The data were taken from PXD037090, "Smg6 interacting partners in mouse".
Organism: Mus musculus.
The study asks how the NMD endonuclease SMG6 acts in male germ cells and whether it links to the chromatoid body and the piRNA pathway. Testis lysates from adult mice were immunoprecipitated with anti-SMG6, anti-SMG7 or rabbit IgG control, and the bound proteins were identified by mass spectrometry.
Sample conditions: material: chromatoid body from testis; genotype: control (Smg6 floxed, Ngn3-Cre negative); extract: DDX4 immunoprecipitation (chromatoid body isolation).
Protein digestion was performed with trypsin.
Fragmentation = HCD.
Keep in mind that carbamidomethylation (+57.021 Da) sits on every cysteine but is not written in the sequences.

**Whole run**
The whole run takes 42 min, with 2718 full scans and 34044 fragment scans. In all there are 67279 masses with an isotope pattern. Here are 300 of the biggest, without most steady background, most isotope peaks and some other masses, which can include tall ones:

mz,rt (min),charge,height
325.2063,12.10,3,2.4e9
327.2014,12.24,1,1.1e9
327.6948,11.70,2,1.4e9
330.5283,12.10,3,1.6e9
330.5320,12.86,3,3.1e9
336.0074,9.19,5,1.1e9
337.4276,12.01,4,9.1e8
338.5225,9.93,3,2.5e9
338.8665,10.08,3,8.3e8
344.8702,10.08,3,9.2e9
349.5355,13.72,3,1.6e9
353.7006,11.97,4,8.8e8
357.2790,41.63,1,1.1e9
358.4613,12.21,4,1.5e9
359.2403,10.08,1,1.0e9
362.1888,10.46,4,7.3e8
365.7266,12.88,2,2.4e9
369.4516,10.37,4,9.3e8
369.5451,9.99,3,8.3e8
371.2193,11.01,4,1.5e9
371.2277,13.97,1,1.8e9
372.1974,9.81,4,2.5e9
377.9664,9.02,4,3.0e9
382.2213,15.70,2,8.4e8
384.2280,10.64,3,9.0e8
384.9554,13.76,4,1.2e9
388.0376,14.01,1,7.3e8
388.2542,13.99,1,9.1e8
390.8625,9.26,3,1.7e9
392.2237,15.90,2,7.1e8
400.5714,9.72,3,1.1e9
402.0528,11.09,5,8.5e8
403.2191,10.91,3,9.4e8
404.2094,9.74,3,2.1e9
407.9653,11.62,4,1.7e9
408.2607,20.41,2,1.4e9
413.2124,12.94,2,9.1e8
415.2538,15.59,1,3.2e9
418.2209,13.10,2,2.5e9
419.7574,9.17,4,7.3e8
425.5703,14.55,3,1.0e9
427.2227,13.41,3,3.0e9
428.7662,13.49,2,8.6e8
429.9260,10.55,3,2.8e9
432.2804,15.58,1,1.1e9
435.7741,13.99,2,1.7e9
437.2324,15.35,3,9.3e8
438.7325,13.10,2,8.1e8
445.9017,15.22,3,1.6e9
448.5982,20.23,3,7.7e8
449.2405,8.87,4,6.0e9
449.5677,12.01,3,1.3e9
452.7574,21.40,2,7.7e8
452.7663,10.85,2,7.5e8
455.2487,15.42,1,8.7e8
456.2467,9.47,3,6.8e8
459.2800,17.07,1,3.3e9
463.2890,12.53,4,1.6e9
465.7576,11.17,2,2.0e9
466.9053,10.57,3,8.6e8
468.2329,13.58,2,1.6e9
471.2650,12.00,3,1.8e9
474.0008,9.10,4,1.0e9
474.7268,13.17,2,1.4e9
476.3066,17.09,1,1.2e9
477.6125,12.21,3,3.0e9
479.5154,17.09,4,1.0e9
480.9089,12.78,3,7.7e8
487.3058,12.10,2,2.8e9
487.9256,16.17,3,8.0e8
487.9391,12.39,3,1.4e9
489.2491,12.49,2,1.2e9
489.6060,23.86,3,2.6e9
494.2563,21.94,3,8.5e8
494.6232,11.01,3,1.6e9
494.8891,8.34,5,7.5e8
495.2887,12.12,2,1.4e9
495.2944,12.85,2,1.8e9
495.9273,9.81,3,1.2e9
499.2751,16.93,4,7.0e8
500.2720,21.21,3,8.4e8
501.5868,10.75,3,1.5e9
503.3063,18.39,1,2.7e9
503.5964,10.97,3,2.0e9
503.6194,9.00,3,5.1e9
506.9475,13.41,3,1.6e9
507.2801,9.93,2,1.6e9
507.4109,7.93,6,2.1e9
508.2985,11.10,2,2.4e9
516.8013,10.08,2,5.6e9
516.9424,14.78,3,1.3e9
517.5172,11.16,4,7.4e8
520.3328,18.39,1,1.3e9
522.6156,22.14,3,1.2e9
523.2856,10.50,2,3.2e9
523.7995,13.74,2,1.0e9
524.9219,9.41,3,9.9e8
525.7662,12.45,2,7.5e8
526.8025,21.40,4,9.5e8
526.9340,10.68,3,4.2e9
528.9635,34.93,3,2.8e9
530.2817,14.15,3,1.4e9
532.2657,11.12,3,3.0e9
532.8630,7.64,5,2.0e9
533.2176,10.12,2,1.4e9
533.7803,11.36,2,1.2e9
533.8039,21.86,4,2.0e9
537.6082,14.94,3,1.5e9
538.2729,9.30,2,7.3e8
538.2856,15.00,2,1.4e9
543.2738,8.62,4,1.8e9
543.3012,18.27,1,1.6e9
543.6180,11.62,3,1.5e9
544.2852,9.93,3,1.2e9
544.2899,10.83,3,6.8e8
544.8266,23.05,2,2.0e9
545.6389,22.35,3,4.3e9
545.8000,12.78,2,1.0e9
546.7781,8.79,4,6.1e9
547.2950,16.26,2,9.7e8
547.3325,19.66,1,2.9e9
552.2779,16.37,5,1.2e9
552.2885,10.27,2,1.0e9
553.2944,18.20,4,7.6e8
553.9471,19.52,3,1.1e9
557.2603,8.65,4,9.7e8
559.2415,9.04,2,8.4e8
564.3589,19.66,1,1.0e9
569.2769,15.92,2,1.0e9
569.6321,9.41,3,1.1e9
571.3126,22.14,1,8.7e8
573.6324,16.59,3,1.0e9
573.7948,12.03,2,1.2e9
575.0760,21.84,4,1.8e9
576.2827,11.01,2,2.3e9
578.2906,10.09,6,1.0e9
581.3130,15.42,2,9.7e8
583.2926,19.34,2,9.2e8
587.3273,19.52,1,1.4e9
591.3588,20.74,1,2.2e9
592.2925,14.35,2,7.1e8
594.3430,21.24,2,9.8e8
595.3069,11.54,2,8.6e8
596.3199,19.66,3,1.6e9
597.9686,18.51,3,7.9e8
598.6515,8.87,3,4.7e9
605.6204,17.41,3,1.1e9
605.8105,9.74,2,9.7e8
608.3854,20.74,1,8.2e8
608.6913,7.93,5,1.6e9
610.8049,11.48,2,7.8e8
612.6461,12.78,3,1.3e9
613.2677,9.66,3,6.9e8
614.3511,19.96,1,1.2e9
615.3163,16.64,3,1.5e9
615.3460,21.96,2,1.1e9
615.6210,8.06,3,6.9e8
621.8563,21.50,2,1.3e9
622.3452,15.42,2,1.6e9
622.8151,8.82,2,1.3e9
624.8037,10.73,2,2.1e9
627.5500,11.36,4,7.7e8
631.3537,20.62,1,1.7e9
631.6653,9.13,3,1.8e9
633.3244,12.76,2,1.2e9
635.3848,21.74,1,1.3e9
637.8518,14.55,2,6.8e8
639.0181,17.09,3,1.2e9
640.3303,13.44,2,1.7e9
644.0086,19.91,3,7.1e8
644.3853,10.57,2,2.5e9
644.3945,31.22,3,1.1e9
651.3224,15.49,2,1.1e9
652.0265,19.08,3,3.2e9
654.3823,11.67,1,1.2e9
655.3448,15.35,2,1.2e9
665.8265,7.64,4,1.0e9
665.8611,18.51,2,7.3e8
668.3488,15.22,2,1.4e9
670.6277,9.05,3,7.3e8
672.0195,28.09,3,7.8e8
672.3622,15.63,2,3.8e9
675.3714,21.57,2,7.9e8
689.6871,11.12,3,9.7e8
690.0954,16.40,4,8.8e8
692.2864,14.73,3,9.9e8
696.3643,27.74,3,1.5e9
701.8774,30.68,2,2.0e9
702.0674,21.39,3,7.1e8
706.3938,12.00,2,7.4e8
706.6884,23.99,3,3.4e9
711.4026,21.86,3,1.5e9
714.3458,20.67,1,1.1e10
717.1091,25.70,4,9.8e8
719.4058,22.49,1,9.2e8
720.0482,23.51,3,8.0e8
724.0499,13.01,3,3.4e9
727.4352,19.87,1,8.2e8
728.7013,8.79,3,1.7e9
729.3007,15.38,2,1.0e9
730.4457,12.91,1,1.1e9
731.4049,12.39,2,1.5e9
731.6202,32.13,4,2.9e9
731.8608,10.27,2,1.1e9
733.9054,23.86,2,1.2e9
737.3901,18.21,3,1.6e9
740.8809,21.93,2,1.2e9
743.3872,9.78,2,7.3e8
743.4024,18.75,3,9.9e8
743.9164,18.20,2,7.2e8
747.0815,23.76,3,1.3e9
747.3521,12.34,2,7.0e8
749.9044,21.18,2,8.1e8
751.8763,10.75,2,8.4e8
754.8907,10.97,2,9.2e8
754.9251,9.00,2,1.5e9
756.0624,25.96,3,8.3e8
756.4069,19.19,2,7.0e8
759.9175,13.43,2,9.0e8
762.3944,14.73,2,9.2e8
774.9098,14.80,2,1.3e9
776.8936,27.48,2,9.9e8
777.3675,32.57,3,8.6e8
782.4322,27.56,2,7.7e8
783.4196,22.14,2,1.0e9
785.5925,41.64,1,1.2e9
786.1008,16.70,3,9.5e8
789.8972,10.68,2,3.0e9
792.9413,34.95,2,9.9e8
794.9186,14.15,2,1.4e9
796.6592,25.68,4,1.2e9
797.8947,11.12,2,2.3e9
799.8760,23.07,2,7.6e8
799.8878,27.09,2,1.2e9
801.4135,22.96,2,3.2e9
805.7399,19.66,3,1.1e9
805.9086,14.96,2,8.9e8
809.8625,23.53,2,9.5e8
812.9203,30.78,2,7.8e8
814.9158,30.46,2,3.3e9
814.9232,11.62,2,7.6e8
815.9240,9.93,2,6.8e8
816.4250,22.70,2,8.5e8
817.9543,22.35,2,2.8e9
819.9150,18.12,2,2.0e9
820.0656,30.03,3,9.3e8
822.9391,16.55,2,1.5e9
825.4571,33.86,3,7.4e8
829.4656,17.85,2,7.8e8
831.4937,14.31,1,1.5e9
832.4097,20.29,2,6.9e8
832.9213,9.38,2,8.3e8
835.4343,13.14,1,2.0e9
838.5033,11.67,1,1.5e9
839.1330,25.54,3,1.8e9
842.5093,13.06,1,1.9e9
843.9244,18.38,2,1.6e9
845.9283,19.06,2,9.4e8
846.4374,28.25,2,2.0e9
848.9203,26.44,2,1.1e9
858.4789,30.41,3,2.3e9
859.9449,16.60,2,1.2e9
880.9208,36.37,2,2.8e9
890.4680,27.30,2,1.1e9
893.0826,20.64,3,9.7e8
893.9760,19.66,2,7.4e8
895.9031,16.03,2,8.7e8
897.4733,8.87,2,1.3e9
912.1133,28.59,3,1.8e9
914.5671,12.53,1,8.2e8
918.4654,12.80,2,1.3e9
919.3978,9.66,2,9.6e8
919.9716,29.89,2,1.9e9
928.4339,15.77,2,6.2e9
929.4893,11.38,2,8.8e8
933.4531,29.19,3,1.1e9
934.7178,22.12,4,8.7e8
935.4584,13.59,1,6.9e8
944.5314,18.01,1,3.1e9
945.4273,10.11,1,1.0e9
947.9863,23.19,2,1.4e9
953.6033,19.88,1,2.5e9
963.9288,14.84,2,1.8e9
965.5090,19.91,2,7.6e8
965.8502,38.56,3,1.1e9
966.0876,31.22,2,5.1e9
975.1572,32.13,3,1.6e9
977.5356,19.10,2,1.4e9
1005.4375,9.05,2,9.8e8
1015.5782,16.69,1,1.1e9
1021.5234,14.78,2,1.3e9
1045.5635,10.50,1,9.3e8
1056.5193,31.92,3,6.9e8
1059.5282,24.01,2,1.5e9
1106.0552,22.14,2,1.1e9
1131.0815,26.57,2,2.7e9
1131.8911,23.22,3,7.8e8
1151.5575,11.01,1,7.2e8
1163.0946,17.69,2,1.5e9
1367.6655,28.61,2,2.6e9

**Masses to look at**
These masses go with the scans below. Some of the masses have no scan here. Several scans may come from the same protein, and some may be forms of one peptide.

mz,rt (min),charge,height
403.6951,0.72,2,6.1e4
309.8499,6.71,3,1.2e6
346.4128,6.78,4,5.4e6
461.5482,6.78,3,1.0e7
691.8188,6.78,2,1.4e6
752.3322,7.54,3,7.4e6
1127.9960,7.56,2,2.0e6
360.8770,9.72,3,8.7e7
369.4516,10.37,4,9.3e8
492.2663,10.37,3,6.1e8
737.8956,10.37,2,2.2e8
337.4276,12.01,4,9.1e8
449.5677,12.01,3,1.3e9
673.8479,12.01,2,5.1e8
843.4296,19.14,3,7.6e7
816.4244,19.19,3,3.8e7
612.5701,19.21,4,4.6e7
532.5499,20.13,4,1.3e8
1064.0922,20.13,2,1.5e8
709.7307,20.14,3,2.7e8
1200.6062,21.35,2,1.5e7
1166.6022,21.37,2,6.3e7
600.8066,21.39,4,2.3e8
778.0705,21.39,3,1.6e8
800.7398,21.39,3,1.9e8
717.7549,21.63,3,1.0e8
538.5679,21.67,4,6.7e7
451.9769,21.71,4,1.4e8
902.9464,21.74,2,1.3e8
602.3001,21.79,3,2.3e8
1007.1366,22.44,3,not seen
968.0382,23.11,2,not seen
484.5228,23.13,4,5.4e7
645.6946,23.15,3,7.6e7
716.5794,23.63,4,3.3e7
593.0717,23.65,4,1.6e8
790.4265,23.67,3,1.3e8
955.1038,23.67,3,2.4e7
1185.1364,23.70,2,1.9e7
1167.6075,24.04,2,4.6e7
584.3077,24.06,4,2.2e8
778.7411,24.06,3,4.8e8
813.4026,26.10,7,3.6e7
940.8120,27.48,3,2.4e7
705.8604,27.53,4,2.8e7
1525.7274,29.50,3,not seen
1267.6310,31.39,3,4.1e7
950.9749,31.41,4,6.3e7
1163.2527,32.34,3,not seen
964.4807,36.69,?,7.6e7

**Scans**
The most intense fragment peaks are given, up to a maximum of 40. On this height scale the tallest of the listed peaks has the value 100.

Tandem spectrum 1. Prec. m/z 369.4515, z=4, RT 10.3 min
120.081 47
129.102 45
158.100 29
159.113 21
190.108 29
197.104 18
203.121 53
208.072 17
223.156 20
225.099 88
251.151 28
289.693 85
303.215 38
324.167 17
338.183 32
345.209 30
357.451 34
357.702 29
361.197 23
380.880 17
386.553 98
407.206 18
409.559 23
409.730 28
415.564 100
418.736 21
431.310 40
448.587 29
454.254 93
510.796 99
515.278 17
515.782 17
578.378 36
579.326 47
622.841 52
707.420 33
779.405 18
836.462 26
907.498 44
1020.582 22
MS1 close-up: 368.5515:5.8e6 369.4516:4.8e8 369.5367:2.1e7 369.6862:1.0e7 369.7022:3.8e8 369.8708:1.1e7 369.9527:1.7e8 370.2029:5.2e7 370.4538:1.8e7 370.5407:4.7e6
Plausible peptides:
1. MVSHLAEEFKRK	0.99
Annotated peaks: 303.215 is y2 | 431.310 is y3 | 578.378 is y4 | 289.693 is y4²⁺ | 707.420 is y5 | 836.462 is y6 | 418.736 is y6²⁺ | 907.498 is y7 | 454.254 is y7²⁺ | 1020.582 is y8 | 510.796 is y8²⁺ | 579.326 is y9²⁺ | 386.553 is y9³⁺ | 622.841 is y10²⁺ | 415.564 is y10³⁺ | 448.587 is y11³⁺ | 129.102 is y1-H2O | 345.209 is y5-H2O²⁺ | 409.730 is y6-H2O²⁺ | 203.121 is a2 | 197.104 is int. SH-CO | 223.156 is int. HL-CO | 225.099 is int. SH | 251.151 is int. HL | 324.167 is int. VSH | 338.183 is int. SHL | 120.081 is immonium F

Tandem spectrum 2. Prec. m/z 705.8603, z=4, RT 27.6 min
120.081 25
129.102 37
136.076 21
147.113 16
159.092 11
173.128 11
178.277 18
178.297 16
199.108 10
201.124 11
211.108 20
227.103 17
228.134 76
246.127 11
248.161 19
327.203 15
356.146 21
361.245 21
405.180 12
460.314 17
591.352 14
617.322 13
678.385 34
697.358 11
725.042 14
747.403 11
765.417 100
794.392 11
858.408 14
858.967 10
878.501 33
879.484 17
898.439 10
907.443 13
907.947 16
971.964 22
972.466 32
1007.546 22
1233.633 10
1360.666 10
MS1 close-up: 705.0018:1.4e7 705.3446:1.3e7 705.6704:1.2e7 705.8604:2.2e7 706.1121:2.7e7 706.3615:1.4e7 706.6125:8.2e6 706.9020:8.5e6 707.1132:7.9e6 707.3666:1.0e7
Plausible peptides:
1. VQVEYKGEMKTFFPEEISSMVLTK	0.99
Annotated peaks: 147.113 is y1 | 248.161 is y2 | 361.245 is y3 | 460.314 is y4 | 591.352 is y5 | 678.385 is y6 | 765.417 is y7 | 878.501 is y8 | 1007.546 is y9 | 1233.633 is y11 | 617.322 is y11²⁺ | 228.134 is b2 | 327.203 is b3 | 747.403 is b6 | 794.392 is b13²⁺ | 907.443 is b15²⁺ | 971.964 is b16²⁺ | 129.102 is y1-H2O | 211.108 is b2-NH3 | 898.439 is b15-H2O²⁺ | 173.128 is int. IS-CO | 199.108 is int. PE-CO | 201.124 is int. IS | 227.103 is int. PE | 356.146 is int. PEE | 405.180 is int. SSMV | 120.081 is immonium F | 136.076 is immonium Y | 907.947 is b15²⁺ 13C | 972.466 is b16²⁺ 13C

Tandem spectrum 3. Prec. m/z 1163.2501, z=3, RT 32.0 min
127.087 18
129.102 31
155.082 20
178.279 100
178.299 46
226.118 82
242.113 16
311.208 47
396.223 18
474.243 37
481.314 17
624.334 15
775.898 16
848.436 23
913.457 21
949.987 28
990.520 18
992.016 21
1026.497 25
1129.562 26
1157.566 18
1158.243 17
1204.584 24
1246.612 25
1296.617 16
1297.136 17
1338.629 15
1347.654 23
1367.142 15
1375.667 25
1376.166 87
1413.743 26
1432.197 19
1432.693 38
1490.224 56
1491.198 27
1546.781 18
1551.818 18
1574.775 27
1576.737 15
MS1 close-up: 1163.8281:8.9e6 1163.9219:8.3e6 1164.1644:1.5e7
Plausible peptides:
1. GPAIGIDLGTTYSCVGVFQ[+0.9840]HGKVEIIANDQGNR	0.65
Annotated peaks: 474.243 is y4 | 1129.562 is y10 | 1413.743 is y13 | 775.898 is y14²⁺ | 992.016 is y18²⁺ | 1297.136 is y23²⁺ | 1347.654 is y24²⁺ | 1376.166 is y25²⁺ | 1432.693 is y26²⁺ | 1490.224 is y27²⁺ | 1546.781 is y28²⁺ | 155.082 is b2 | 226.118 is b3 | 396.223 is b5 | 624.334 is b7 | 1246.612 is b13 | 1338.629 is y24-H2O²⁺ | 1367.142 is y25-H2O²⁺ | 127.087 is a2 | 1157.566 is precursor-NH3³⁺

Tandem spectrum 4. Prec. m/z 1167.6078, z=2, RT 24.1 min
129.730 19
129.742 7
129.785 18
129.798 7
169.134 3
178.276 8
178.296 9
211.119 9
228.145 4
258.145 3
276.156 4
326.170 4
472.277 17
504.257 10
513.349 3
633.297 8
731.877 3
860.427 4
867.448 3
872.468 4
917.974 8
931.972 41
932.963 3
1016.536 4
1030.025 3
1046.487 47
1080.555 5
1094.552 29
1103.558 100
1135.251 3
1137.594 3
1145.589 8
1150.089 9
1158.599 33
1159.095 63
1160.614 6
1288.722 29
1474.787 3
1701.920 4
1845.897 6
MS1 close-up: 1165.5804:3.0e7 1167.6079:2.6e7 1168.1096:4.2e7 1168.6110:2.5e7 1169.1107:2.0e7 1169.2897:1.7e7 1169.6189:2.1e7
Plausible peptides:
1. ARFEELNADLFRGTLEPVEK	0.99
Annotated peaks: 276.156 is y2 | 472.277 is y4 | 872.468 is y8 | 1288.722 is y11 | 1474.787 is y13 | 1701.920 is y15 | 228.145 is b2 | 504.257 is b4 | 633.297 is b5 | 860.427 is b7 | 1046.487 is b9 | 731.877 is b12²⁺ | 867.448 is b15²⁺ | 931.972 is b16²⁺ | 1030.025 is b18²⁺ | 1094.552 is b19²⁺ | 258.145 is y2-H2O | 211.119 is b2-NH3 | 1845.897 is b16-NH3 | 1158.599 is precursor-H2O²⁺ | 1159.095 is precursor-NH3²⁺ | 326.170 is int. EPV

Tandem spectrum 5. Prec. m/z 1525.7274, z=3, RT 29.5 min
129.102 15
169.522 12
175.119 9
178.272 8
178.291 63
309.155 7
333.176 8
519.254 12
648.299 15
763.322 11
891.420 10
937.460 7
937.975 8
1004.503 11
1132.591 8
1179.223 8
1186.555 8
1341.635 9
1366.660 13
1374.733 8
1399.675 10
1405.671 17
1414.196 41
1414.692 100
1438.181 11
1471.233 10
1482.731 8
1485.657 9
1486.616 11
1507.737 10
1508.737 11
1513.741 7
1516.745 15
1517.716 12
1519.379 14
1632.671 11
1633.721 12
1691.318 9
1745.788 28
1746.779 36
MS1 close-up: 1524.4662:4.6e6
Plausible peptides:
1. LCSEMEELAEHGVFLPPNMQGLTDEQIEELKLKDEWGEK at M+3	0.60
2. LCSEMEELAEHGVFLPPN[+0.9840]MQGLTDEQIEELKLKDEWGEK at M+2	0.10
3. LCSEMEELAEHGVFLPPNMQGLTDEQ[+0.9840]IEELKLKDEWGEK at M+2	0.10
Either deamidation, or the instrument picked a heavier isotope.
Annotated peaks for the first candidate: 333.176 is y3 | 519.254 is y4 | 648.299 is y5 | 763.322 is y6 | 891.420 is y7 | 1004.503 is y8 | 1132.591 is y9 | 1374.733 is y11 | 1414.196 is y24²⁺ | 1745.788 is b15 | 129.102 is y1-H2O | 1405.671 is y24-NH3²⁺ | 309.155 is int. PPN | 1414.692 is y24²⁺ 13C | 1746.779 is b15 13C

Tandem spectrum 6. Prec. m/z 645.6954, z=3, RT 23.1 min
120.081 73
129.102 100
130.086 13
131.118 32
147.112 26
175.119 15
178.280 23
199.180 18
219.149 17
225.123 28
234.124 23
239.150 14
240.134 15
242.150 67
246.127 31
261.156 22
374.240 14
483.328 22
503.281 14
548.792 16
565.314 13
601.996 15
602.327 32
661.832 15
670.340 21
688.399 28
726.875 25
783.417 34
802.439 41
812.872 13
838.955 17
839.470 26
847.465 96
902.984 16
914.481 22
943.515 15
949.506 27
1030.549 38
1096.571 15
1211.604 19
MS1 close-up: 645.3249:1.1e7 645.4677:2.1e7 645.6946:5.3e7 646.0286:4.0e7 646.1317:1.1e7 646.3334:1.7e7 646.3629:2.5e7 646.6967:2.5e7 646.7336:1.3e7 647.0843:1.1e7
Plausible peptides:
1. IQKLLQDFFNGKELNK	0.99
Annotated peaks: 147.112 is y1 | 261.156 is y2 | 374.240 is y3 | 503.281 is y4 | 688.399 is y6 | 802.439 is y7 | 949.506 is y8 | 1096.571 is y9 | 548.792 is y9²⁺ | 1211.604 is y10 | 670.340 is y11²⁺ | 726.875 is y12²⁺ | 783.417 is y13²⁺ | 847.465 is y14²⁺ | 565.314 is y14³⁺ | 242.150 is b2 | 483.328 is b4 | 129.102 is y1-H2O | 130.086 is y1-NH3 | 838.955 is y14-NH3²⁺ | 902.984 is y15-NH3²⁺ | 225.123 is b2-NH3 | 120.081 is immonium F

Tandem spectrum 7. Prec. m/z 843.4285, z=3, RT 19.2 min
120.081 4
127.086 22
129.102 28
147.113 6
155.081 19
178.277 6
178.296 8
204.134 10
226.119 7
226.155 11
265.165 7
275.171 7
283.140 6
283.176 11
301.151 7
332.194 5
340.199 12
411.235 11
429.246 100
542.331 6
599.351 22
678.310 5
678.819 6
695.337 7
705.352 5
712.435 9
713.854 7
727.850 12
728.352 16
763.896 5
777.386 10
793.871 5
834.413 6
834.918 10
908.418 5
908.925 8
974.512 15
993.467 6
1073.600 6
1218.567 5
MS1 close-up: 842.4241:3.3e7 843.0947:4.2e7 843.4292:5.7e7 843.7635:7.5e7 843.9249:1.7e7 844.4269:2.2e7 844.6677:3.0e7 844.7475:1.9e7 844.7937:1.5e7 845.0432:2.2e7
Plausible peptides:
1. GPPGPPGKDGLPGHPGQRGETGFQGK at M+3	0.60
Annotated peaks: 147.113 is y1 | 204.134 is y2 | 332.194 is y3 | 728.352 is y14²⁺ | 155.081 is b2 | 129.102 is y1-H2O | 127.086 is a2 | 283.140 is int. PGQ | 283.176 is int. PGK | 301.151 is int. GKD | 120.081 is immonium F

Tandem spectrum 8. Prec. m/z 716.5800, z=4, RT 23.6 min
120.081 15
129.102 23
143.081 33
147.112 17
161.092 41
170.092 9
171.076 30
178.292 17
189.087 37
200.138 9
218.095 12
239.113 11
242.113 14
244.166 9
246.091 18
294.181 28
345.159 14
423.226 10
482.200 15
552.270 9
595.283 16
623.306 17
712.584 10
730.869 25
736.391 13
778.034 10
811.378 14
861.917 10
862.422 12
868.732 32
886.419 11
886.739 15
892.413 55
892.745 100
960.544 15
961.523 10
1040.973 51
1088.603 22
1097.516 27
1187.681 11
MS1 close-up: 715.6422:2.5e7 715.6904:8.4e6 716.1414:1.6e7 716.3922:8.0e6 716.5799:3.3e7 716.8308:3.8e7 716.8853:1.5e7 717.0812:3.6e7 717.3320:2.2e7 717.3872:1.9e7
Plausible peptides:
1. STAGDTHLGGEDFDNRMVSHLAEEFK	0.99
Annotated peaks: 147.112 is y1 | 294.181 is y2 | 423.226 is y3 | 552.270 is y4 | 623.306 is y5 | 736.391 is y6 | 730.869 is y12²⁺ | 861.917 is y14²⁺ | 1040.973 is y18²⁺ | 1097.516 is y19²⁺ | 811.378 is y21³⁺ | 868.732 is y23³⁺ | 892.413 is y24³⁺ | 189.087 is b2 | 129.102 is y1-H2O | 171.076 is b2-H2O | 242.113 is b3-H2O | 161.092 is a2 | 239.113 is int. TH | 120.081 is immonium F | 862.422 is y14²⁺ 13C | 892.745 is y24³⁺ 13C

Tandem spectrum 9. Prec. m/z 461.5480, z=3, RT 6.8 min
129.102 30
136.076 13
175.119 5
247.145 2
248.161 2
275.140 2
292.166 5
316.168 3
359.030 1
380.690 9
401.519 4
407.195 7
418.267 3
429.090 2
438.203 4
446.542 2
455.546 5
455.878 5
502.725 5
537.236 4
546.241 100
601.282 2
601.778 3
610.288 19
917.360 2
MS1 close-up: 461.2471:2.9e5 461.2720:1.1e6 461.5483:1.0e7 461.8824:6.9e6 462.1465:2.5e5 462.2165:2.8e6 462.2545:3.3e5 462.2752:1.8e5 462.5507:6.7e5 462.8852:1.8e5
Plausible peptides:
1. YKSEDEANRDR	0.99
Annotated peaks: 175.119 is y1 | 316.168 is y5²⁺ | 380.690 is y6²⁺ | 438.203 is y7²⁺ | 502.725 is y8²⁺ | 546.241 is y9²⁺ | 610.288 is y10²⁺ | 407.195 is y10³⁺ | 292.166 is b2 | 537.236 is y9-H2O²⁺ | 601.282 is y10-H2O²⁺ | 601.778 is y10-NH3²⁺ | 275.140 is b2-NH3 | 455.546 is precursor-H2O³⁺ | 455.878 is precursor-NH3³⁺ | 136.076 is immonium Y

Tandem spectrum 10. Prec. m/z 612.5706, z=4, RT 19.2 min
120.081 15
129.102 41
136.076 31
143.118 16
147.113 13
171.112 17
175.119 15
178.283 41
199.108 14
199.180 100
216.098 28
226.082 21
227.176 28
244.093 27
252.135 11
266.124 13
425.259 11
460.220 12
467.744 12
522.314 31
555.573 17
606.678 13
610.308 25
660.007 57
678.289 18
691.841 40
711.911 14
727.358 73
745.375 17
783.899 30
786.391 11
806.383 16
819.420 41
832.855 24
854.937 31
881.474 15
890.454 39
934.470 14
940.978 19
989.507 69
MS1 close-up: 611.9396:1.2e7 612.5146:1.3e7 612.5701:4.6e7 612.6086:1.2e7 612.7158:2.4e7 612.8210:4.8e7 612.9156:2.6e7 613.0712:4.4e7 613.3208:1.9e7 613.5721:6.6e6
Plausible peptides:
1. IINEPTAAAIAYGLDKKGCAGGEK	0.99
Annotated peaks: 147.113 is y1 | 678.289 is y7 | 806.383 is y8 | 934.470 is y9 | 467.744 is y9²⁺ | 610.308 is y12²⁺ | 691.841 is y13²⁺ | 727.358 is y14²⁺ | 783.899 is y15²⁺ | 819.420 is y16²⁺ | 854.937 is y17²⁺ | 890.454 is y18²⁺ | 940.978 is y19²⁺ | 989.507 is y20²⁺ | 660.007 is y20³⁺ | 227.176 is b2 | 881.474 is b9 | 129.102 is y1-H2O | 199.180 is a2 | 143.118 is int. GL-CO | 171.112 is int. GL | 199.108 is int. PT | 216.098 is int. NE-CO | 226.082 is int. NE-H2O | 244.093 is int. NE | 136.076 is immonium Y

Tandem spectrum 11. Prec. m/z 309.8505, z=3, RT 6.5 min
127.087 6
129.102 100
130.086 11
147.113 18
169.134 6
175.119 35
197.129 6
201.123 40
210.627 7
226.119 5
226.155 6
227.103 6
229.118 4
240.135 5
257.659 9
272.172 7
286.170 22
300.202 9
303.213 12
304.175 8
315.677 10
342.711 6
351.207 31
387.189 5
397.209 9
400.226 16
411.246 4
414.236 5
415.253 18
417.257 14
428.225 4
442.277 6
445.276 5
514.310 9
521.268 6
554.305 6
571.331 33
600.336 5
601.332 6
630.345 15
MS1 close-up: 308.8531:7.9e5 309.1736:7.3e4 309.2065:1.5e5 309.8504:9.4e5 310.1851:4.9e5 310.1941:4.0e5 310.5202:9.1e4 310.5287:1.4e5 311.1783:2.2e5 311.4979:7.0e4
Plausible peptides:
1. KDIGPNKR	0.99
Annotated peaks: 175.119 is y1 | 303.213 is y2 | 417.257 is y3 | 514.310 is y4 | 257.659 is y4²⁺ | 571.331 is y5 | 286.170 is y5²⁺ | 342.711 is y6²⁺ | 400.226 is y7²⁺ | 414.236 is b4 | 554.305 is y5-NH3 | 226.119 is b2-H2O | 227.103 is b2-NH3 | 397.209 is b4-NH3 | 304.175 is precursor-NH3³⁺

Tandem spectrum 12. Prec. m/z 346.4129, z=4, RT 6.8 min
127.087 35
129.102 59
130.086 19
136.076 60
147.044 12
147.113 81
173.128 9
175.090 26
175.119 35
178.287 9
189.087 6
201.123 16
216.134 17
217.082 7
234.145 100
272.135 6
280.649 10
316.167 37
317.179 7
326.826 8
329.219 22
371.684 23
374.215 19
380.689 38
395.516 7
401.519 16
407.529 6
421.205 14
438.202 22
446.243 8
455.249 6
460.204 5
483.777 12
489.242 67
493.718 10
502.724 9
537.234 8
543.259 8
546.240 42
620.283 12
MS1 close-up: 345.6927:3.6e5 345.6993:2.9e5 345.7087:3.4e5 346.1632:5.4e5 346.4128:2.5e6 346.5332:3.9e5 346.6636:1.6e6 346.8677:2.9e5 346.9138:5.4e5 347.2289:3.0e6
The same neutral mass as scan 9, at another charge and at about the same time. The peaks in common include that scan's y1, y5²⁺, y6²⁺, y7²⁺, y8²⁺ and y9²⁺.
Plausible peptides:
1. YKSEDEANRDR	0.99
Annotated peaks: 175.119 is y1 | 446.243 is y3 | 280.649 is y4²⁺ | 316.167 is y5²⁺ | 380.689 is y6²⁺ | 438.202 is y7²⁺ | 502.724 is y8²⁺ | 546.240 is y9²⁺ | 272.135 is y2-H2O | 543.259 is y4-NH3 | 371.684 is y6-H2O²⁺ | 493.718 is y8-H2O²⁺ | 537.234 is y9-H2O²⁺ | 460.204 is int. KSED | 136.076 is immonium Y

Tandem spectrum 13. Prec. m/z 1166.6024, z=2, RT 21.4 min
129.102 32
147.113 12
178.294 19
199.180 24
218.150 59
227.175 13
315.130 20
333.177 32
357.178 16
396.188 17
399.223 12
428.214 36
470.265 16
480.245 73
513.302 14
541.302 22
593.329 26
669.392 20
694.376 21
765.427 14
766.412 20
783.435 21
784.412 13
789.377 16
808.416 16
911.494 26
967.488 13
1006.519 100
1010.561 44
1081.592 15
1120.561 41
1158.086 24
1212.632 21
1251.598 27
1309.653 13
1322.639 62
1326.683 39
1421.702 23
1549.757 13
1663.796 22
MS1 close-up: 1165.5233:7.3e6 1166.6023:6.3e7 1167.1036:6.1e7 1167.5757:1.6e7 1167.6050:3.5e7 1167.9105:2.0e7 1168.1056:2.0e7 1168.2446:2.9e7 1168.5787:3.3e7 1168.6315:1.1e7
Plausible peptides:
1. LIGDAAKNQVAMNPTNTIFDAK	0.99
Annotated peaks: 147.113 is y1 | 218.150 is y2 | 333.177 is y3 | 480.245 is y4 | 593.329 is y5 | 694.376 is y6 | 808.416 is y7 | 1006.519 is y9 | 1120.561 is y10 | 1251.598 is y11 | 1322.639 is y12 | 1421.702 is y13 | 1549.757 is y14 | 1663.796 is y15 | 967.488 is y18²⁺ | 227.175 is b2 | 399.223 is b4 | 470.265 is b5 | 541.302 is b6 | 669.392 is b7 | 783.435 is b8 | 911.494 is b9 | 1010.561 is b10 | 1081.592 is b11 | 1212.632 is b12 | 1326.683 is b13 | 129.102 is y1-H2O | 765.427 is b8-H2O | 766.412 is b8-NH3 | 1309.653 is b13-NH3 | 199.180 is a2 | 513.302 is a6 | 1158.086 is precursor-NH3²⁺ | 315.130 is int. GDAA | 357.178 is int. IGDA

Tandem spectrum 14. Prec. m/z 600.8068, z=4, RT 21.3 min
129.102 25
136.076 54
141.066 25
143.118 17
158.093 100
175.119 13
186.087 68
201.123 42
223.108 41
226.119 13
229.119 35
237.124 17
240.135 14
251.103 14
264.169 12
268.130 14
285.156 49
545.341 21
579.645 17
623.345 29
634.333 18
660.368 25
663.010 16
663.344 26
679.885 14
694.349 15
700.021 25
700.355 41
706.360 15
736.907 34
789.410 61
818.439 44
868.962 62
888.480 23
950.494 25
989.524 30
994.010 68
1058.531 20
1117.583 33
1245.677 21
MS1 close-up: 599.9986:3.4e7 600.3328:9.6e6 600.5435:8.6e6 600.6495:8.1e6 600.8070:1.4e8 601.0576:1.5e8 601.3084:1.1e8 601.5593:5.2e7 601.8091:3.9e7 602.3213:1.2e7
Plausible peptides:
1. NAVESYTYNIKQTVEDEKLR	0.99
Annotated peaks: 175.119 is y1 | 545.341 is y4 | 660.368 is y5 | 789.410 is y6 | 888.480 is y7 | 989.524 is y8 | 1117.583 is y9 | 1245.677 is y10 | 623.345 is y10²⁺ | 679.885 is y11²⁺ | 736.907 is y12²⁺ | 818.439 is y13²⁺ | 868.962 is y14²⁺ | 579.645 is y14³⁺ | 950.494 is y15²⁺ | 994.010 is y16²⁺ | 663.010 is y16³⁺ | 1058.531 is y17²⁺ | 186.087 is b2 | 285.156 is b3 | 264.169 is y4-H2O²⁺ | 268.130 is b3-NH3 | 158.093 is a2 | 201.123 is int. TV | 223.108 is int. SY-CO | 229.119 is int. VE | 251.103 is int. SY | 136.076 is immonium Y | 663.344 is y16³⁺ 13C

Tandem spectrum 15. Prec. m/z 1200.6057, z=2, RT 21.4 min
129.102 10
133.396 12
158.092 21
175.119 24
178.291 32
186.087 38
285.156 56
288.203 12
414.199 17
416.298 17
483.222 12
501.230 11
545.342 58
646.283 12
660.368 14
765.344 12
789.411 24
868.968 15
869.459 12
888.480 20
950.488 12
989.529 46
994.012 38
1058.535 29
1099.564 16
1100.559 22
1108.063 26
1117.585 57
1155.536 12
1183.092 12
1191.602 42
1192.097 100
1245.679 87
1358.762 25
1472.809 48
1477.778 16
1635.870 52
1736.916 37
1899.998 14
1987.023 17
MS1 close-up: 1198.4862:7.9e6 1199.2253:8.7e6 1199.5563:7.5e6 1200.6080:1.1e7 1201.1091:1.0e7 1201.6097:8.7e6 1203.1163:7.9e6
Same neutral mass as scan 14, at another charge and at about the same time. The peaks in common include scan 14's y7, y8, y9, y10, y14²⁺, y15²⁺, y16²⁺ and y17²⁺.
Plausible peptides:
1. NAVESYTYNIKQTVEDEKLR	0.99
Annotated peaks: 175.119 is y1 | 288.203 is y2 | 416.298 is y3 | 545.342 is y4 | 660.368 is y5 | 789.411 is y6 | 888.480 is y7 | 989.529 is y8 | 1117.585 is y9 | 1245.679 is y10 | 1358.762 is y11 | 1472.809 is y12 | 1635.870 is y13 | 1736.916 is y14 | 868.968 is y14²⁺ | 1899.998 is y15 | 950.488 is y15²⁺ | 1987.023 is y16 | 994.012 is y16²⁺ | 1058.535 is y17²⁺ | 1108.063 is y18²⁺ | 186.087 is b2 | 285.156 is b3 | 414.199 is b4 | 501.230 is b5 | 765.344 is b7 | 1155.536 is b10 | 1099.564 is y9-H2O | 1100.559 is y9-NH3 | 483.222 is b5-H2O | 646.283 is b6-H2O | 158.092 is a2 | 1191.602 is precursor-H2O²⁺ | 1192.097 is precursor-NH3²⁺

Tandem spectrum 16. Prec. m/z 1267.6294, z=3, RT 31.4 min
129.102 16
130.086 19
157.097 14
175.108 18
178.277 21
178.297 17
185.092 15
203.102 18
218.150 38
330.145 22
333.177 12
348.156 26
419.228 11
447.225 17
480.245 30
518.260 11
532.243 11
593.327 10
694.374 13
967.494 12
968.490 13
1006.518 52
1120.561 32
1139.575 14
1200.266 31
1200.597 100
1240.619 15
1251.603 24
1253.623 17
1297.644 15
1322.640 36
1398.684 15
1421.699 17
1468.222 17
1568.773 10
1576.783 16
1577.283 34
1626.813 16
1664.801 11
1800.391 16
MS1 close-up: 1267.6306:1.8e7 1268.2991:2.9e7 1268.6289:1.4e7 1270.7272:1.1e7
Against scan 13, the neutral mass is about 1468.68 Da heavier. Recurring here: that scan's y5, y6, y9, y10, y11, y12, y13 and y18²⁺.
Plausible peptides:
1. TTPSYVAFTDTERLIGDAAKNQVAMNPTNTIFDAK	0.90
Annotated peaks: 218.150 is y2 | 333.177 is y3 | 480.245 is y4 | 593.327 is y5 | 694.374 is y6 | 1006.518 is y9 | 1120.561 is y10 | 1251.603 is y11 | 1322.640 is y12 | 1421.699 is y13 | 967.494 is y18²⁺ | 1576.783 is y29²⁺ | 1200.266 is y33³⁺ | 203.102 is b2 | 129.102 is y1-H2O | 130.086 is y1-NH3 | 185.092 is b2-H2O | 532.243 is b5-H2O | 175.108 is a2 | 330.145 is int. PSY-H2O | 348.156 is int. PSY | 419.228 is int. VAFT | 447.225 is int. PSYV | 518.260 is int. PSYVA | 1200.597 is y33³⁺ 13C | 1577.283 is y29²⁺ 13C

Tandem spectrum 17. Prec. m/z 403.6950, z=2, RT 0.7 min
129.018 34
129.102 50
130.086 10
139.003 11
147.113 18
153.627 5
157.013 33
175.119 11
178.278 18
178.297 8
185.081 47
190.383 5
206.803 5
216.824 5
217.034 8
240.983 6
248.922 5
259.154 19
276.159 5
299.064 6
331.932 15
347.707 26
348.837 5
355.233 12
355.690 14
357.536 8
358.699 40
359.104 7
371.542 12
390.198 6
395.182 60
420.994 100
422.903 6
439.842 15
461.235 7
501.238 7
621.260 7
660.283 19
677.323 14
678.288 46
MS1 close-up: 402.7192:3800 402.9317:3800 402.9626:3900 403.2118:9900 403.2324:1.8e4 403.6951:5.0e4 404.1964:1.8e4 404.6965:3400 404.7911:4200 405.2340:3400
Plausible peptides:
1. KGCAGGEK	0.99
Annotated peaks: 147.113 is y1 | 276.159 is y2 | 390.198 is y4 | 461.235 is y5 | 621.260 is y6 | 678.288 is y7 | 660.283 is b7 | 129.102 is y1-H2O | 130.086 is y1-NH3 | 395.182 is precursor-NH3²⁺

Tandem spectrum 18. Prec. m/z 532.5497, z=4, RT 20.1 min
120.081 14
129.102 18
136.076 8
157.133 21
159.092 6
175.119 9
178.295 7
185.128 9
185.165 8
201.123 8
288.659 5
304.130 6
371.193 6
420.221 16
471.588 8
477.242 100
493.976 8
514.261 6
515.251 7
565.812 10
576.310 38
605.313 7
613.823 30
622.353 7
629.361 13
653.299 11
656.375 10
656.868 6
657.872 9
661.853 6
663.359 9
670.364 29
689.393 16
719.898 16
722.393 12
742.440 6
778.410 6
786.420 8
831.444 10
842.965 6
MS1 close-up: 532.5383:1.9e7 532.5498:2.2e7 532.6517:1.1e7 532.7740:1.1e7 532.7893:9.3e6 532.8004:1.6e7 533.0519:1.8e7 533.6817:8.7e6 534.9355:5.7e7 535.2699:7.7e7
Plausible peptides:
1. DAKLDKGQIQEIVLVGGSTR	0.90
Annotated peaks: 175.119 is y1 | 420.221 is y4 | 477.242 is y5 | 576.310 is y6 | 288.659 is y6²⁺ | 689.393 is y7 | 613.823 is b11²⁺ | 670.364 is b12²⁺ | 719.898 is b13²⁺ | 605.313 is b11-NH3²⁺ | 661.853 is b12-NH3²⁺ | 371.193 is int. IQE

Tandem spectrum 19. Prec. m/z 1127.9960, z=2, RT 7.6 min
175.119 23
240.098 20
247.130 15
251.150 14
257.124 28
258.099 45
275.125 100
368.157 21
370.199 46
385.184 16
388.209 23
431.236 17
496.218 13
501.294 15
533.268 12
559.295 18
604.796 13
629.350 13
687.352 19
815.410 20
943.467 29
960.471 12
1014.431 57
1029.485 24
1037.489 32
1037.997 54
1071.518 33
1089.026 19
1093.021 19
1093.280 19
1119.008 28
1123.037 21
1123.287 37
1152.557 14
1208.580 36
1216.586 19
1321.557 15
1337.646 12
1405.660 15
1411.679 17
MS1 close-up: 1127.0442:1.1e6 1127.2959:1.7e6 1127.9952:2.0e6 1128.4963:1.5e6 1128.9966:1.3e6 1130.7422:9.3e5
Plausible peptides:
1. LNPHKDNDGASDEAEEGGSQGK	0.60
Annotated peaks: 533.268 is y6 | 1321.557 is y14 | 1014.431 is y20²⁺ | 687.352 is b6-H2O | 1119.008 is precursor-H2O²⁺

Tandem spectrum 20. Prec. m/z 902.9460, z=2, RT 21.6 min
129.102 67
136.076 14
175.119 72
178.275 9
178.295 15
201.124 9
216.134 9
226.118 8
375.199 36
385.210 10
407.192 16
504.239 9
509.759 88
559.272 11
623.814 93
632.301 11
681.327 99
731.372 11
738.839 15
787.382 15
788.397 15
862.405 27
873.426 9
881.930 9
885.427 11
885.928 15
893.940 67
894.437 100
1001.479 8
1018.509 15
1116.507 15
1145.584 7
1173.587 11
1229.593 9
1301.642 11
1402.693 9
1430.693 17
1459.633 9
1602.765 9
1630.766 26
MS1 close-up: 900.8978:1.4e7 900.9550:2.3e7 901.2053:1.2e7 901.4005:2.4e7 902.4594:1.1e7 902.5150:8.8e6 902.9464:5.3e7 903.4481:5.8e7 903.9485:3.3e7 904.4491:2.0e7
Plausible peptides:
1. LSKDDIDRMVQEAER	0.99
Annotated peaks: 175.119 is y1 | 375.199 is y3 | 504.239 is y4 | 632.301 is y5 | 731.372 is y6 | 862.405 is y7 | 1018.509 is y8 | 509.759 is y8²⁺ | 623.814 is y10²⁺ | 681.327 is y11²⁺ | 738.839 is y12²⁺ | 201.124 is b2 | 559.272 is b5 | 787.382 is b7 | 1173.587 is b10 | 1301.642 is b11 | 1430.693 is b12 | 1630.766 is b14 | 1001.479 is y8-NH3 | 1116.507 is y9-NH3 | 1229.593 is y10-NH3 | 1459.633 is y12-NH3 | 1402.693 is a12 | 893.940 is precursor-H2O²⁺ | 894.437 is precursor-NH3²⁺ | 216.134 is int. SK

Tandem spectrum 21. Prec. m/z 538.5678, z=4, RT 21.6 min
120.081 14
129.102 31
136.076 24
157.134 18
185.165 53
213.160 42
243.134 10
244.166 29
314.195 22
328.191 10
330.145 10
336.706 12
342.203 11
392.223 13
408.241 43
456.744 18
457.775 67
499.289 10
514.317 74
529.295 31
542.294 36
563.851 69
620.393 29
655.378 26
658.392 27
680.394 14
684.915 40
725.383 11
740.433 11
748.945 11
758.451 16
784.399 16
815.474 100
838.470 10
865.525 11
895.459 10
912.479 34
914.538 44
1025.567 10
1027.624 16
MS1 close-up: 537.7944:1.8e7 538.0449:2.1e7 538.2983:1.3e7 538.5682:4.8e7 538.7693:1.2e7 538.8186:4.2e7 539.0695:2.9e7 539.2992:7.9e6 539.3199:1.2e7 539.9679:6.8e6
Plausible peptides:
1. LDKGQIQEIVLVGGSTRIPK	0.99
Annotated peaks: 244.166 is y2 | 758.451 is y7 | 815.474 is y8 | 408.241 is y8²⁺ | 914.538 is y9 | 457.775 is y9²⁺ | 1027.624 is y10 | 514.317 is y10²⁺ | 563.851 is y11²⁺ | 620.393 is y12²⁺ | 684.915 is y13²⁺ | 748.945 is y14²⁺ | 542.294 is b5 | 655.378 is b6 | 328.191 is b6²⁺ | 392.223 is b7²⁺ | 912.479 is b8 | 456.744 is b8²⁺ | 1025.567 is b9 | 129.102 is y1-H2O | 895.459 is b8-NH3 | 185.165 is int. IV-CO | 213.160 is int. IV | 243.134 is int. EI | 342.203 is int. EIV

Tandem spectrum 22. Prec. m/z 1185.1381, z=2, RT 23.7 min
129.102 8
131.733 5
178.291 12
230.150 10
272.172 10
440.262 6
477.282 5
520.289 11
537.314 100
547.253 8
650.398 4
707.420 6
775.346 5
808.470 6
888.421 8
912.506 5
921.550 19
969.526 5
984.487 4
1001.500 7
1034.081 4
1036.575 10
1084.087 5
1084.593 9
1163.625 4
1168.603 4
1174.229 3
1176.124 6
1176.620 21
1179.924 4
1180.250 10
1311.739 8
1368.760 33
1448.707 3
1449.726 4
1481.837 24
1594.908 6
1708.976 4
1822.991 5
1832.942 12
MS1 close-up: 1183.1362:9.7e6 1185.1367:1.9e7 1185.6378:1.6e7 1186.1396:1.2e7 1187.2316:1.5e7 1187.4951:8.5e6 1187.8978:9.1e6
Plausible peptides:
1. AMTKDNNLLGKFDLTGIPPAPR	0.99
Annotated peaks: 272.172 is y2 | 440.262 is y4 | 537.314 is y5 | 650.398 is y6 | 707.420 is y7 | 808.470 is y8 | 921.550 is y9 | 1036.575 is y10 | 1311.739 is y12 | 1368.760 is y13 | 1481.837 is y14 | 1594.908 is y15 | 1708.976 is y16 | 1822.991 is y17 | 969.526 is y18²⁺ | 1084.087 is y20²⁺ | 547.253 is b5 | 775.346 is b7 | 888.421 is b8 | 1001.500 is b9 | 1448.707 is b13 | 1832.942 is b17 | 520.289 is y5-NH3 | 984.487 is b9-NH3 | 1168.603 is b11-H2O | 1176.124 is precursor-H2O²⁺ | 1176.620 is precursor-NH3²⁺ | 230.150 is int. TK | 1084.593 is y20²⁺ 13C

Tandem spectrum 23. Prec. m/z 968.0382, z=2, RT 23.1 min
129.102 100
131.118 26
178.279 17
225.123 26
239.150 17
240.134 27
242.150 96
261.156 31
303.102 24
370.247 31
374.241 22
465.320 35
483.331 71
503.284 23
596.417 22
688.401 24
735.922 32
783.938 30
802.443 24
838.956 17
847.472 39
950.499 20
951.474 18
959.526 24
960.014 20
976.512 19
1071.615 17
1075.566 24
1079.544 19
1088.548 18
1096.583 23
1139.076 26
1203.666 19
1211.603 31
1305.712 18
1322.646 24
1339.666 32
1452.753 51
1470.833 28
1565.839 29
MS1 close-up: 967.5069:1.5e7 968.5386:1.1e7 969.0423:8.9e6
The same neutral mass as scan 6, in a different charge state and at about the same time. Shared peaks include that scan's y2, y3, y4, y6, y7, y9, y10 and y14²⁺.
Plausible peptides:
1. IQKLLQDFFNGKELNK	0.99
Annotated peaks: 261.156 is y2 | 374.241 is y3 | 503.284 is y4 | 688.401 is y6 | 802.443 is y7 | 1096.583 is y9 | 1211.603 is y10 | 1339.666 is y11 | 1452.753 is y12 | 1565.839 is y13 | 847.472 is y14²⁺ | 242.150 is b2 | 370.247 is b3 | 483.331 is b4 | 596.417 is b5 | 129.102 is y1-H2O | 1322.646 is y11-NH3 | 838.956 is y14-NH3²⁺ | 225.123 is b2-NH3 | 465.320 is b4-H2O | 959.526 is precursor-NH3²⁺

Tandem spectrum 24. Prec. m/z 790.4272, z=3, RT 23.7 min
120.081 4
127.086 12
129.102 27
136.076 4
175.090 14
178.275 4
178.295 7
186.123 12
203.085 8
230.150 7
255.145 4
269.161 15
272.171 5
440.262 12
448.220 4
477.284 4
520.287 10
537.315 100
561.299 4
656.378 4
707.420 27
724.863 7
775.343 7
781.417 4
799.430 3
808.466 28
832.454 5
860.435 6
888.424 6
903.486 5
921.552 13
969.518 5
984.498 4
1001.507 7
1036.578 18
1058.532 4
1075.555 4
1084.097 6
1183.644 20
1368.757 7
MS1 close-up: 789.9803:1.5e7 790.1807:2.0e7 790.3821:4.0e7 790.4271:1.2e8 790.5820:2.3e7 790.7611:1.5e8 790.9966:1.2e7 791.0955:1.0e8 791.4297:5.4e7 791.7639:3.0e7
The same neutral mass as scan 22, in a different charge state and at about the same time. Recurring here: scan 22's y5, y7, y8, y9, y10, y13, y18²⁺ and y20²⁺.
Plausible peptides:
1. AMTKDNNLLGKFDLTGIPPAPR	0.99
Annotated peaks: 272.171 is y2 | 440.262 is y4 | 537.315 is y5 | 269.161 is y5²⁺ | 707.420 is y7 | 808.466 is y8 | 921.552 is y9 | 1036.578 is y10 | 1183.644 is y11 | 656.378 is y12²⁺ | 1368.757 is y13 | 969.518 is y18²⁺ | 1084.097 is y20²⁺ | 203.085 is b2 | 775.343 is b7 | 888.424 is b8 | 1001.507 is b9 | 1058.532 is b10 | 724.863 is b13²⁺ | 860.435 is b16²⁺ | 255.145 is y2-NH3 | 520.287 is y5-NH3 | 175.090 is a2 | 186.123 is int. GK | 230.150 is int. TK | 448.220 is int. GKFD | 120.081 is immonium F

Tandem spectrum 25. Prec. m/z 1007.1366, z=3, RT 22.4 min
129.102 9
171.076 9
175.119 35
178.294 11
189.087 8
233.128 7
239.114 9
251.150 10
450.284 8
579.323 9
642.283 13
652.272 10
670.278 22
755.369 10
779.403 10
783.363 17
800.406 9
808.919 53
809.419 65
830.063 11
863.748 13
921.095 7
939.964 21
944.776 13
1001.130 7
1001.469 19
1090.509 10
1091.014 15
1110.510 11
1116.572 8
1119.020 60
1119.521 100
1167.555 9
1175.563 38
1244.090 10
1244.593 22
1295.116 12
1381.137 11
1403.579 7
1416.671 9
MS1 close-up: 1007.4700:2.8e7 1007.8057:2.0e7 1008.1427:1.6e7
Relative to scan 8, the neutral mass is about 156.10 Da heavier. The peaks in common include scan 8's b2. Shifted by that mass, divided by the ion's charge: that scan's y2 to 450.284 (y3 here), y3 to 579.323 (y4 here), y5 to 779.403 (y6 here), y12²⁺ to 808.919 (y13²⁺ here), y14²⁺ to 939.964 (y15²⁺ here).
Plausible peptides:
1. STAGDTHLGGEDFDNRMVSHLAEEFKR	0.90
Annotated peaks: 175.119 is y1 | 450.284 is y3 | 579.323 is y4 | 779.403 is y6 | 1116.572 is y9 | 808.919 is y13²⁺ | 939.964 is y15²⁺ | 1090.509 is y18²⁺ | 1119.020 is y19²⁺ | 1175.563 is y20²⁺ | 1244.090 is y21²⁺ | 189.087 is b2 | 670.278 is b7 | 783.363 is b8 | 1403.579 is b14 | 800.406 is y13-NH3²⁺ | 1110.510 is y19-NH3²⁺ | 171.076 is b2-H2O | 652.272 is b7-H2O | 642.283 is a7 | 755.369 is a8 | 1001.130 is precursor-H2O³⁺ | 239.114 is int. TH | 251.150 is int. HL | 809.419 is y13²⁺ 13C | 1001.469 is precursor-H2O³⁺ 13C | 1091.014 is y18²⁺ 13C | 1119.521 is y19²⁺ 13C | 1244.593 is y21²⁺ 13C

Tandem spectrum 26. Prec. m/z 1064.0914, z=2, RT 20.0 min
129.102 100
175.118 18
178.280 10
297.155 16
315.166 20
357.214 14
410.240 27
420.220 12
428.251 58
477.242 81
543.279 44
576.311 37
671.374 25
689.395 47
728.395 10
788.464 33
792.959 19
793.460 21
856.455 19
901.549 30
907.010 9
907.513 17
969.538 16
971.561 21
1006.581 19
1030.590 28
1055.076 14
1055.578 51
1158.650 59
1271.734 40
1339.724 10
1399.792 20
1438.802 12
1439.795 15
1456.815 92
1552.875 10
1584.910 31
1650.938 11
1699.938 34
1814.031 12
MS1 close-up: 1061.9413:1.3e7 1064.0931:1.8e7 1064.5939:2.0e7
Same neutral mass as scan 18, in a different charge state and at about the same time. The peaks in common include that scan's y1, y4, y5, y6 and y7.
Plausible peptides:
1. DAKLDKGQIQEIVLVGGSTR	0.99
Annotated peaks: 175.118 is y1 | 420.220 is y4 | 477.242 is y5 | 576.311 is y6 | 689.395 is y7 | 788.464 is y8 | 901.549 is y9 | 1030.590 is y10 | 1158.650 is y11 | 1271.734 is y12 | 1399.792 is y13 | 1456.815 is y14 | 1584.910 is y15 | 792.959 is y15²⁺ | 1699.938 is y16 | 907.010 is y17²⁺ | 1006.581 is y19²⁺ | 315.166 is b3 | 428.251 is b4 | 543.279 is b5 | 671.374 is b6 | 728.395 is b7 | 856.455 is b8 | 969.538 is b9 | 1339.724 is b12 | 1438.802 is b13 | 1650.938 is b15 | 1439.795 is y14-NH3 | 297.155 is b3-H2O | 410.240 is b4-H2O | 1055.578 is precursor-NH3²⁺ | 357.214 is int. KLD | 793.460 is y15²⁺ 13C | 907.513 is y17²⁺ 13C

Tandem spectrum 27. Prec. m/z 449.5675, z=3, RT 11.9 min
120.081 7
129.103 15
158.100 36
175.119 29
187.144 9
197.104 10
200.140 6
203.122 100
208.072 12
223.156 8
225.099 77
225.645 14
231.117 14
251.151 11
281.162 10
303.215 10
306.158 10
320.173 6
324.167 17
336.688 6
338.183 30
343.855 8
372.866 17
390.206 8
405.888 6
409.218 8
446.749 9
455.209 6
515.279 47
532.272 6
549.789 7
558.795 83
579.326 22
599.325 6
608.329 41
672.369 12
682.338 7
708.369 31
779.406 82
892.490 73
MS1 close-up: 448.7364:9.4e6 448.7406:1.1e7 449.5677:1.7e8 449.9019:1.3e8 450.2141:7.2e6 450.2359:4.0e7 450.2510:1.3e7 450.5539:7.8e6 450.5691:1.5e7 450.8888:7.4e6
Against scan 1, this peptide measures about 128.10 Da lighter. Shifted by that mass, divided by the ion's charge: that scan's y2 to 175.119 (y1 here), y3 to 303.215 (y2 here), y4²⁺ to 225.645 (y3²⁺ here), y5 to 579.326 (y4 here), y6 to 708.369 (y5 here).
Plausible peptides:
1. MVSHLAEEFKR	0.99
Annotated peaks: 175.119 is y1 | 303.215 is y2 | 225.645 is y3²⁺ | 579.326 is y4 | 708.369 is y5 | 779.406 is y6 | 390.206 is y6²⁺ | 892.490 is y7 | 446.749 is y7²⁺ | 515.279 is y8²⁺ | 343.855 is y8³⁺ | 558.795 is y9²⁺ | 372.866 is y9³⁺ | 608.329 is y10²⁺ | 405.888 is y10³⁺ | 231.117 is b2 | 455.209 is b4 | 281.162 is y4-H2O²⁺ | 549.789 is y9-H2O²⁺ | 599.325 is y10-H2O²⁺ | 203.122 is a2 | 197.104 is int. SH-CO | 223.156 is int. HL-CO | 225.099 is int. SH | 251.151 is int. HL | 306.158 is int. VSH-H2O | 320.173 is int. SHL-H2O | 324.167 is int. VSH | 338.183 is int. SHL | 409.218 is int. SHLA | 120.081 is immonium F

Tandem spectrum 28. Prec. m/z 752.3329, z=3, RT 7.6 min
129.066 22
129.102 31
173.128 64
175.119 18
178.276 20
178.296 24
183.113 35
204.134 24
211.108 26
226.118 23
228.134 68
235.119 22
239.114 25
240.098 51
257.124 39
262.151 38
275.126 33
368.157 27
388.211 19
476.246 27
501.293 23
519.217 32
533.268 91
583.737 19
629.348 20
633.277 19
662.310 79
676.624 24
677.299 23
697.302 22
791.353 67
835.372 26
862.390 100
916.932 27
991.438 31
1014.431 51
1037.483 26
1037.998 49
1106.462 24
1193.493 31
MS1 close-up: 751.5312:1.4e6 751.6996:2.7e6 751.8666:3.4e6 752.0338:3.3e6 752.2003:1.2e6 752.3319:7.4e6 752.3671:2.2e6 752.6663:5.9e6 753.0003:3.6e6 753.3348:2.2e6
Plausible peptides:
1. LNPHKDNDGASDEAEEGGSQGK	0.90
Annotated peaks: 204.134 is y2 | 476.246 is y5 | 533.268 is y6 | 662.310 is y7 | 791.353 is y8 | 862.390 is y9 | 991.438 is y10 | 1106.462 is y11 | 1193.493 is y12 | 1014.431 is y20²⁺ | 676.624 is y20³⁺ | 228.134 is b2 | 697.302 is b13²⁺ | 129.102 is y1-H2O | 211.108 is b2-NH3 | 129.066 is int. GA | 235.119 is int. PH

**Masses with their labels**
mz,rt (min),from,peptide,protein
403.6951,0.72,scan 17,KGCAGGEK,Hspa2
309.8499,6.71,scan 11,KDIGPNKR,Hspa2
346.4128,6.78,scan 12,YKSEDEANRDR,Hspa2
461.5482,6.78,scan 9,YKSEDEANRDR,Hspa2
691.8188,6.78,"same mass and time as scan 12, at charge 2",YKSEDEANRDR,Hspa2
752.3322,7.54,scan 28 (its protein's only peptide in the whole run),LNPHKDNDGASDEAEEGGSQGK,Ppm1b (rests on one peptide)
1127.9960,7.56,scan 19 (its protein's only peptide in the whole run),LNPHKDNDGASDEAEEGGSQGK (uncertain),"Ppm1b, if the peptide is right (rests on one peptide)"
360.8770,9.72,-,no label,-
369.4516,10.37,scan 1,MVSHLAEEFKRK,Hspa2
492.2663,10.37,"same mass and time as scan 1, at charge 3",MVSHLAEEFKRK,Hspa2
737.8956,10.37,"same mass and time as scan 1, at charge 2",MVSHLAEEFKRK,Hspa2
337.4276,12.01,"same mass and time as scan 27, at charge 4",MVSHLAEEFKR,Hspa2
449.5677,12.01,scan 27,MVSHLAEEFKR,Hspa2
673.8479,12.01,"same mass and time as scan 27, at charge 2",MVSHLAEEFKR,Hspa2
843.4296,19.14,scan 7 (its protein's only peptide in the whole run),GPPGPPGKDGLPGHPGQRGETGFQGK at M+3 (uncertain),"Col5a1, if the peptide is right (rests on one peptide)"
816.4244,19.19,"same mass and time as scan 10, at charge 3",IINEPTAAAIAYGLDKKGCAGGEK,Hspa2
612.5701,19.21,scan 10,IINEPTAAAIAYGLDKKGCAGGEK,Hspa2
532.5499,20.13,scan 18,DAKLDKGQIQEIVLVGGSTR,Hspa2
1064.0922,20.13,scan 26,DAKLDKGQIQEIVLVGGSTR,Hspa2
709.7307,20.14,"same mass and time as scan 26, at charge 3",DAKLDKGQIQEIVLVGGSTR,Hspa2
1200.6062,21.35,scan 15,NAVESYTYNIKQTVEDEKLR,Hspa2
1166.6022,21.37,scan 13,LIGDAAKNQVAMNPTNTIFDAK,Hspa2
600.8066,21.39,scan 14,NAVESYTYNIKQTVEDEKLR,Hspa2
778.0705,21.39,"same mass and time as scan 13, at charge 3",LIGDAAKNQVAMNPTNTIFDAK,Hspa2
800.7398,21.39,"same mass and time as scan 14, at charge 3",NAVESYTYNIKQTVEDEKLR,Hspa2
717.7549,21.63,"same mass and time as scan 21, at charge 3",LDKGQIQEIVLVGGSTRIPK,Hspa2
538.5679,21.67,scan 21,LDKGQIQEIVLVGGSTRIPK,Hspa2
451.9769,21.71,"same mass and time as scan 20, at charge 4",LSKDDIDRMVQEAER,Hspa2
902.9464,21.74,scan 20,LSKDDIDRMVQEAER,Hspa2
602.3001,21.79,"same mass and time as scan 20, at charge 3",LSKDDIDRMVQEAER,Hspa2
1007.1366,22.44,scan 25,STAGDTHLGGEDFDNRMVSHLAEEFKR,Hspa2
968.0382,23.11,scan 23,IQKLLQDFFNGKELNK,Hspa2 (or a close relative)
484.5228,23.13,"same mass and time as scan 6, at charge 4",IQKLLQDFFNGKELNK,Hspa2 (or a close relative)
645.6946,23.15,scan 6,IQKLLQDFFNGKELNK,Hspa2 (or a close relative)
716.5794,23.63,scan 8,STAGDTHLGGEDFDNRMVSHLAEEFK,Hspa2
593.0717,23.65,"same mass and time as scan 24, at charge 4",AMTKDNNLLGKFDLTGIPPAPR,Hspa2
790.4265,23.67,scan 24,AMTKDNNLLGKFDLTGIPPAPR,Hspa2
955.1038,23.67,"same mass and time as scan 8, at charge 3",STAGDTHLGGEDFDNRMVSHLAEEFK,Hspa2
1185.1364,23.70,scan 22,AMTKDNNLLGKFDLTGIPPAPR,Hspa2
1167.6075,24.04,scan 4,ARFEELNADLFRGTLEPVEK,Hspa2
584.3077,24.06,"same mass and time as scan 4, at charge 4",ARFEELNADLFRGTLEPVEK,Hspa2
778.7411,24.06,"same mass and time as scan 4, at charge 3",ARFEELNADLFRGTLEPVEK,Hspa2
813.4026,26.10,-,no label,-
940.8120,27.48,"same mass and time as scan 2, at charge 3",VQVEYKGEMKTFFPEEISSMVLTK,Hspa2
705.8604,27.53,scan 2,VQVEYKGEMKTFFPEEISSMVLTK,Hspa2
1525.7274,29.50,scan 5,LCSEMEELAEHGVFLPPNMQGLTDEQIEELKLKDEWGEK at M+3 (uncertain),Cfap298
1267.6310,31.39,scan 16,TTPSYVAFTDTERLIGDAAKNQVAMNPTNTIFDAK,Hspa2
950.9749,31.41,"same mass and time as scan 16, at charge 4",TTPSYVAFTDTERLIGDAAKNQVAMNPTNTIFDAK,Hspa2
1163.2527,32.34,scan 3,GPAIGIDLGTTYSCVGVFQ[+0.9840]HGKVEIIANDQGNR (uncertain),"Hspa2, if the peptide is right"
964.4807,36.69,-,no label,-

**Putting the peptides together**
- Scans 1, 2, 4, 6, 8, 9, 10, 11, 12, 13, 14, 15, 16, 17, 18, 20, 21, 22, 23, 24, 25, 26 and 27: 18 peptides of Heat shock-related 70 kDa protein 2 (Hspa2, P17156). These scans cover residues 38-72, 104-127, 173-196, 224-251, 254-261, 303-322, 326-364, 451-472, 513-538 and 543-562 of its 633 residues. 1 of the peptides could also come from a close relative. Scan 3 may belong here too.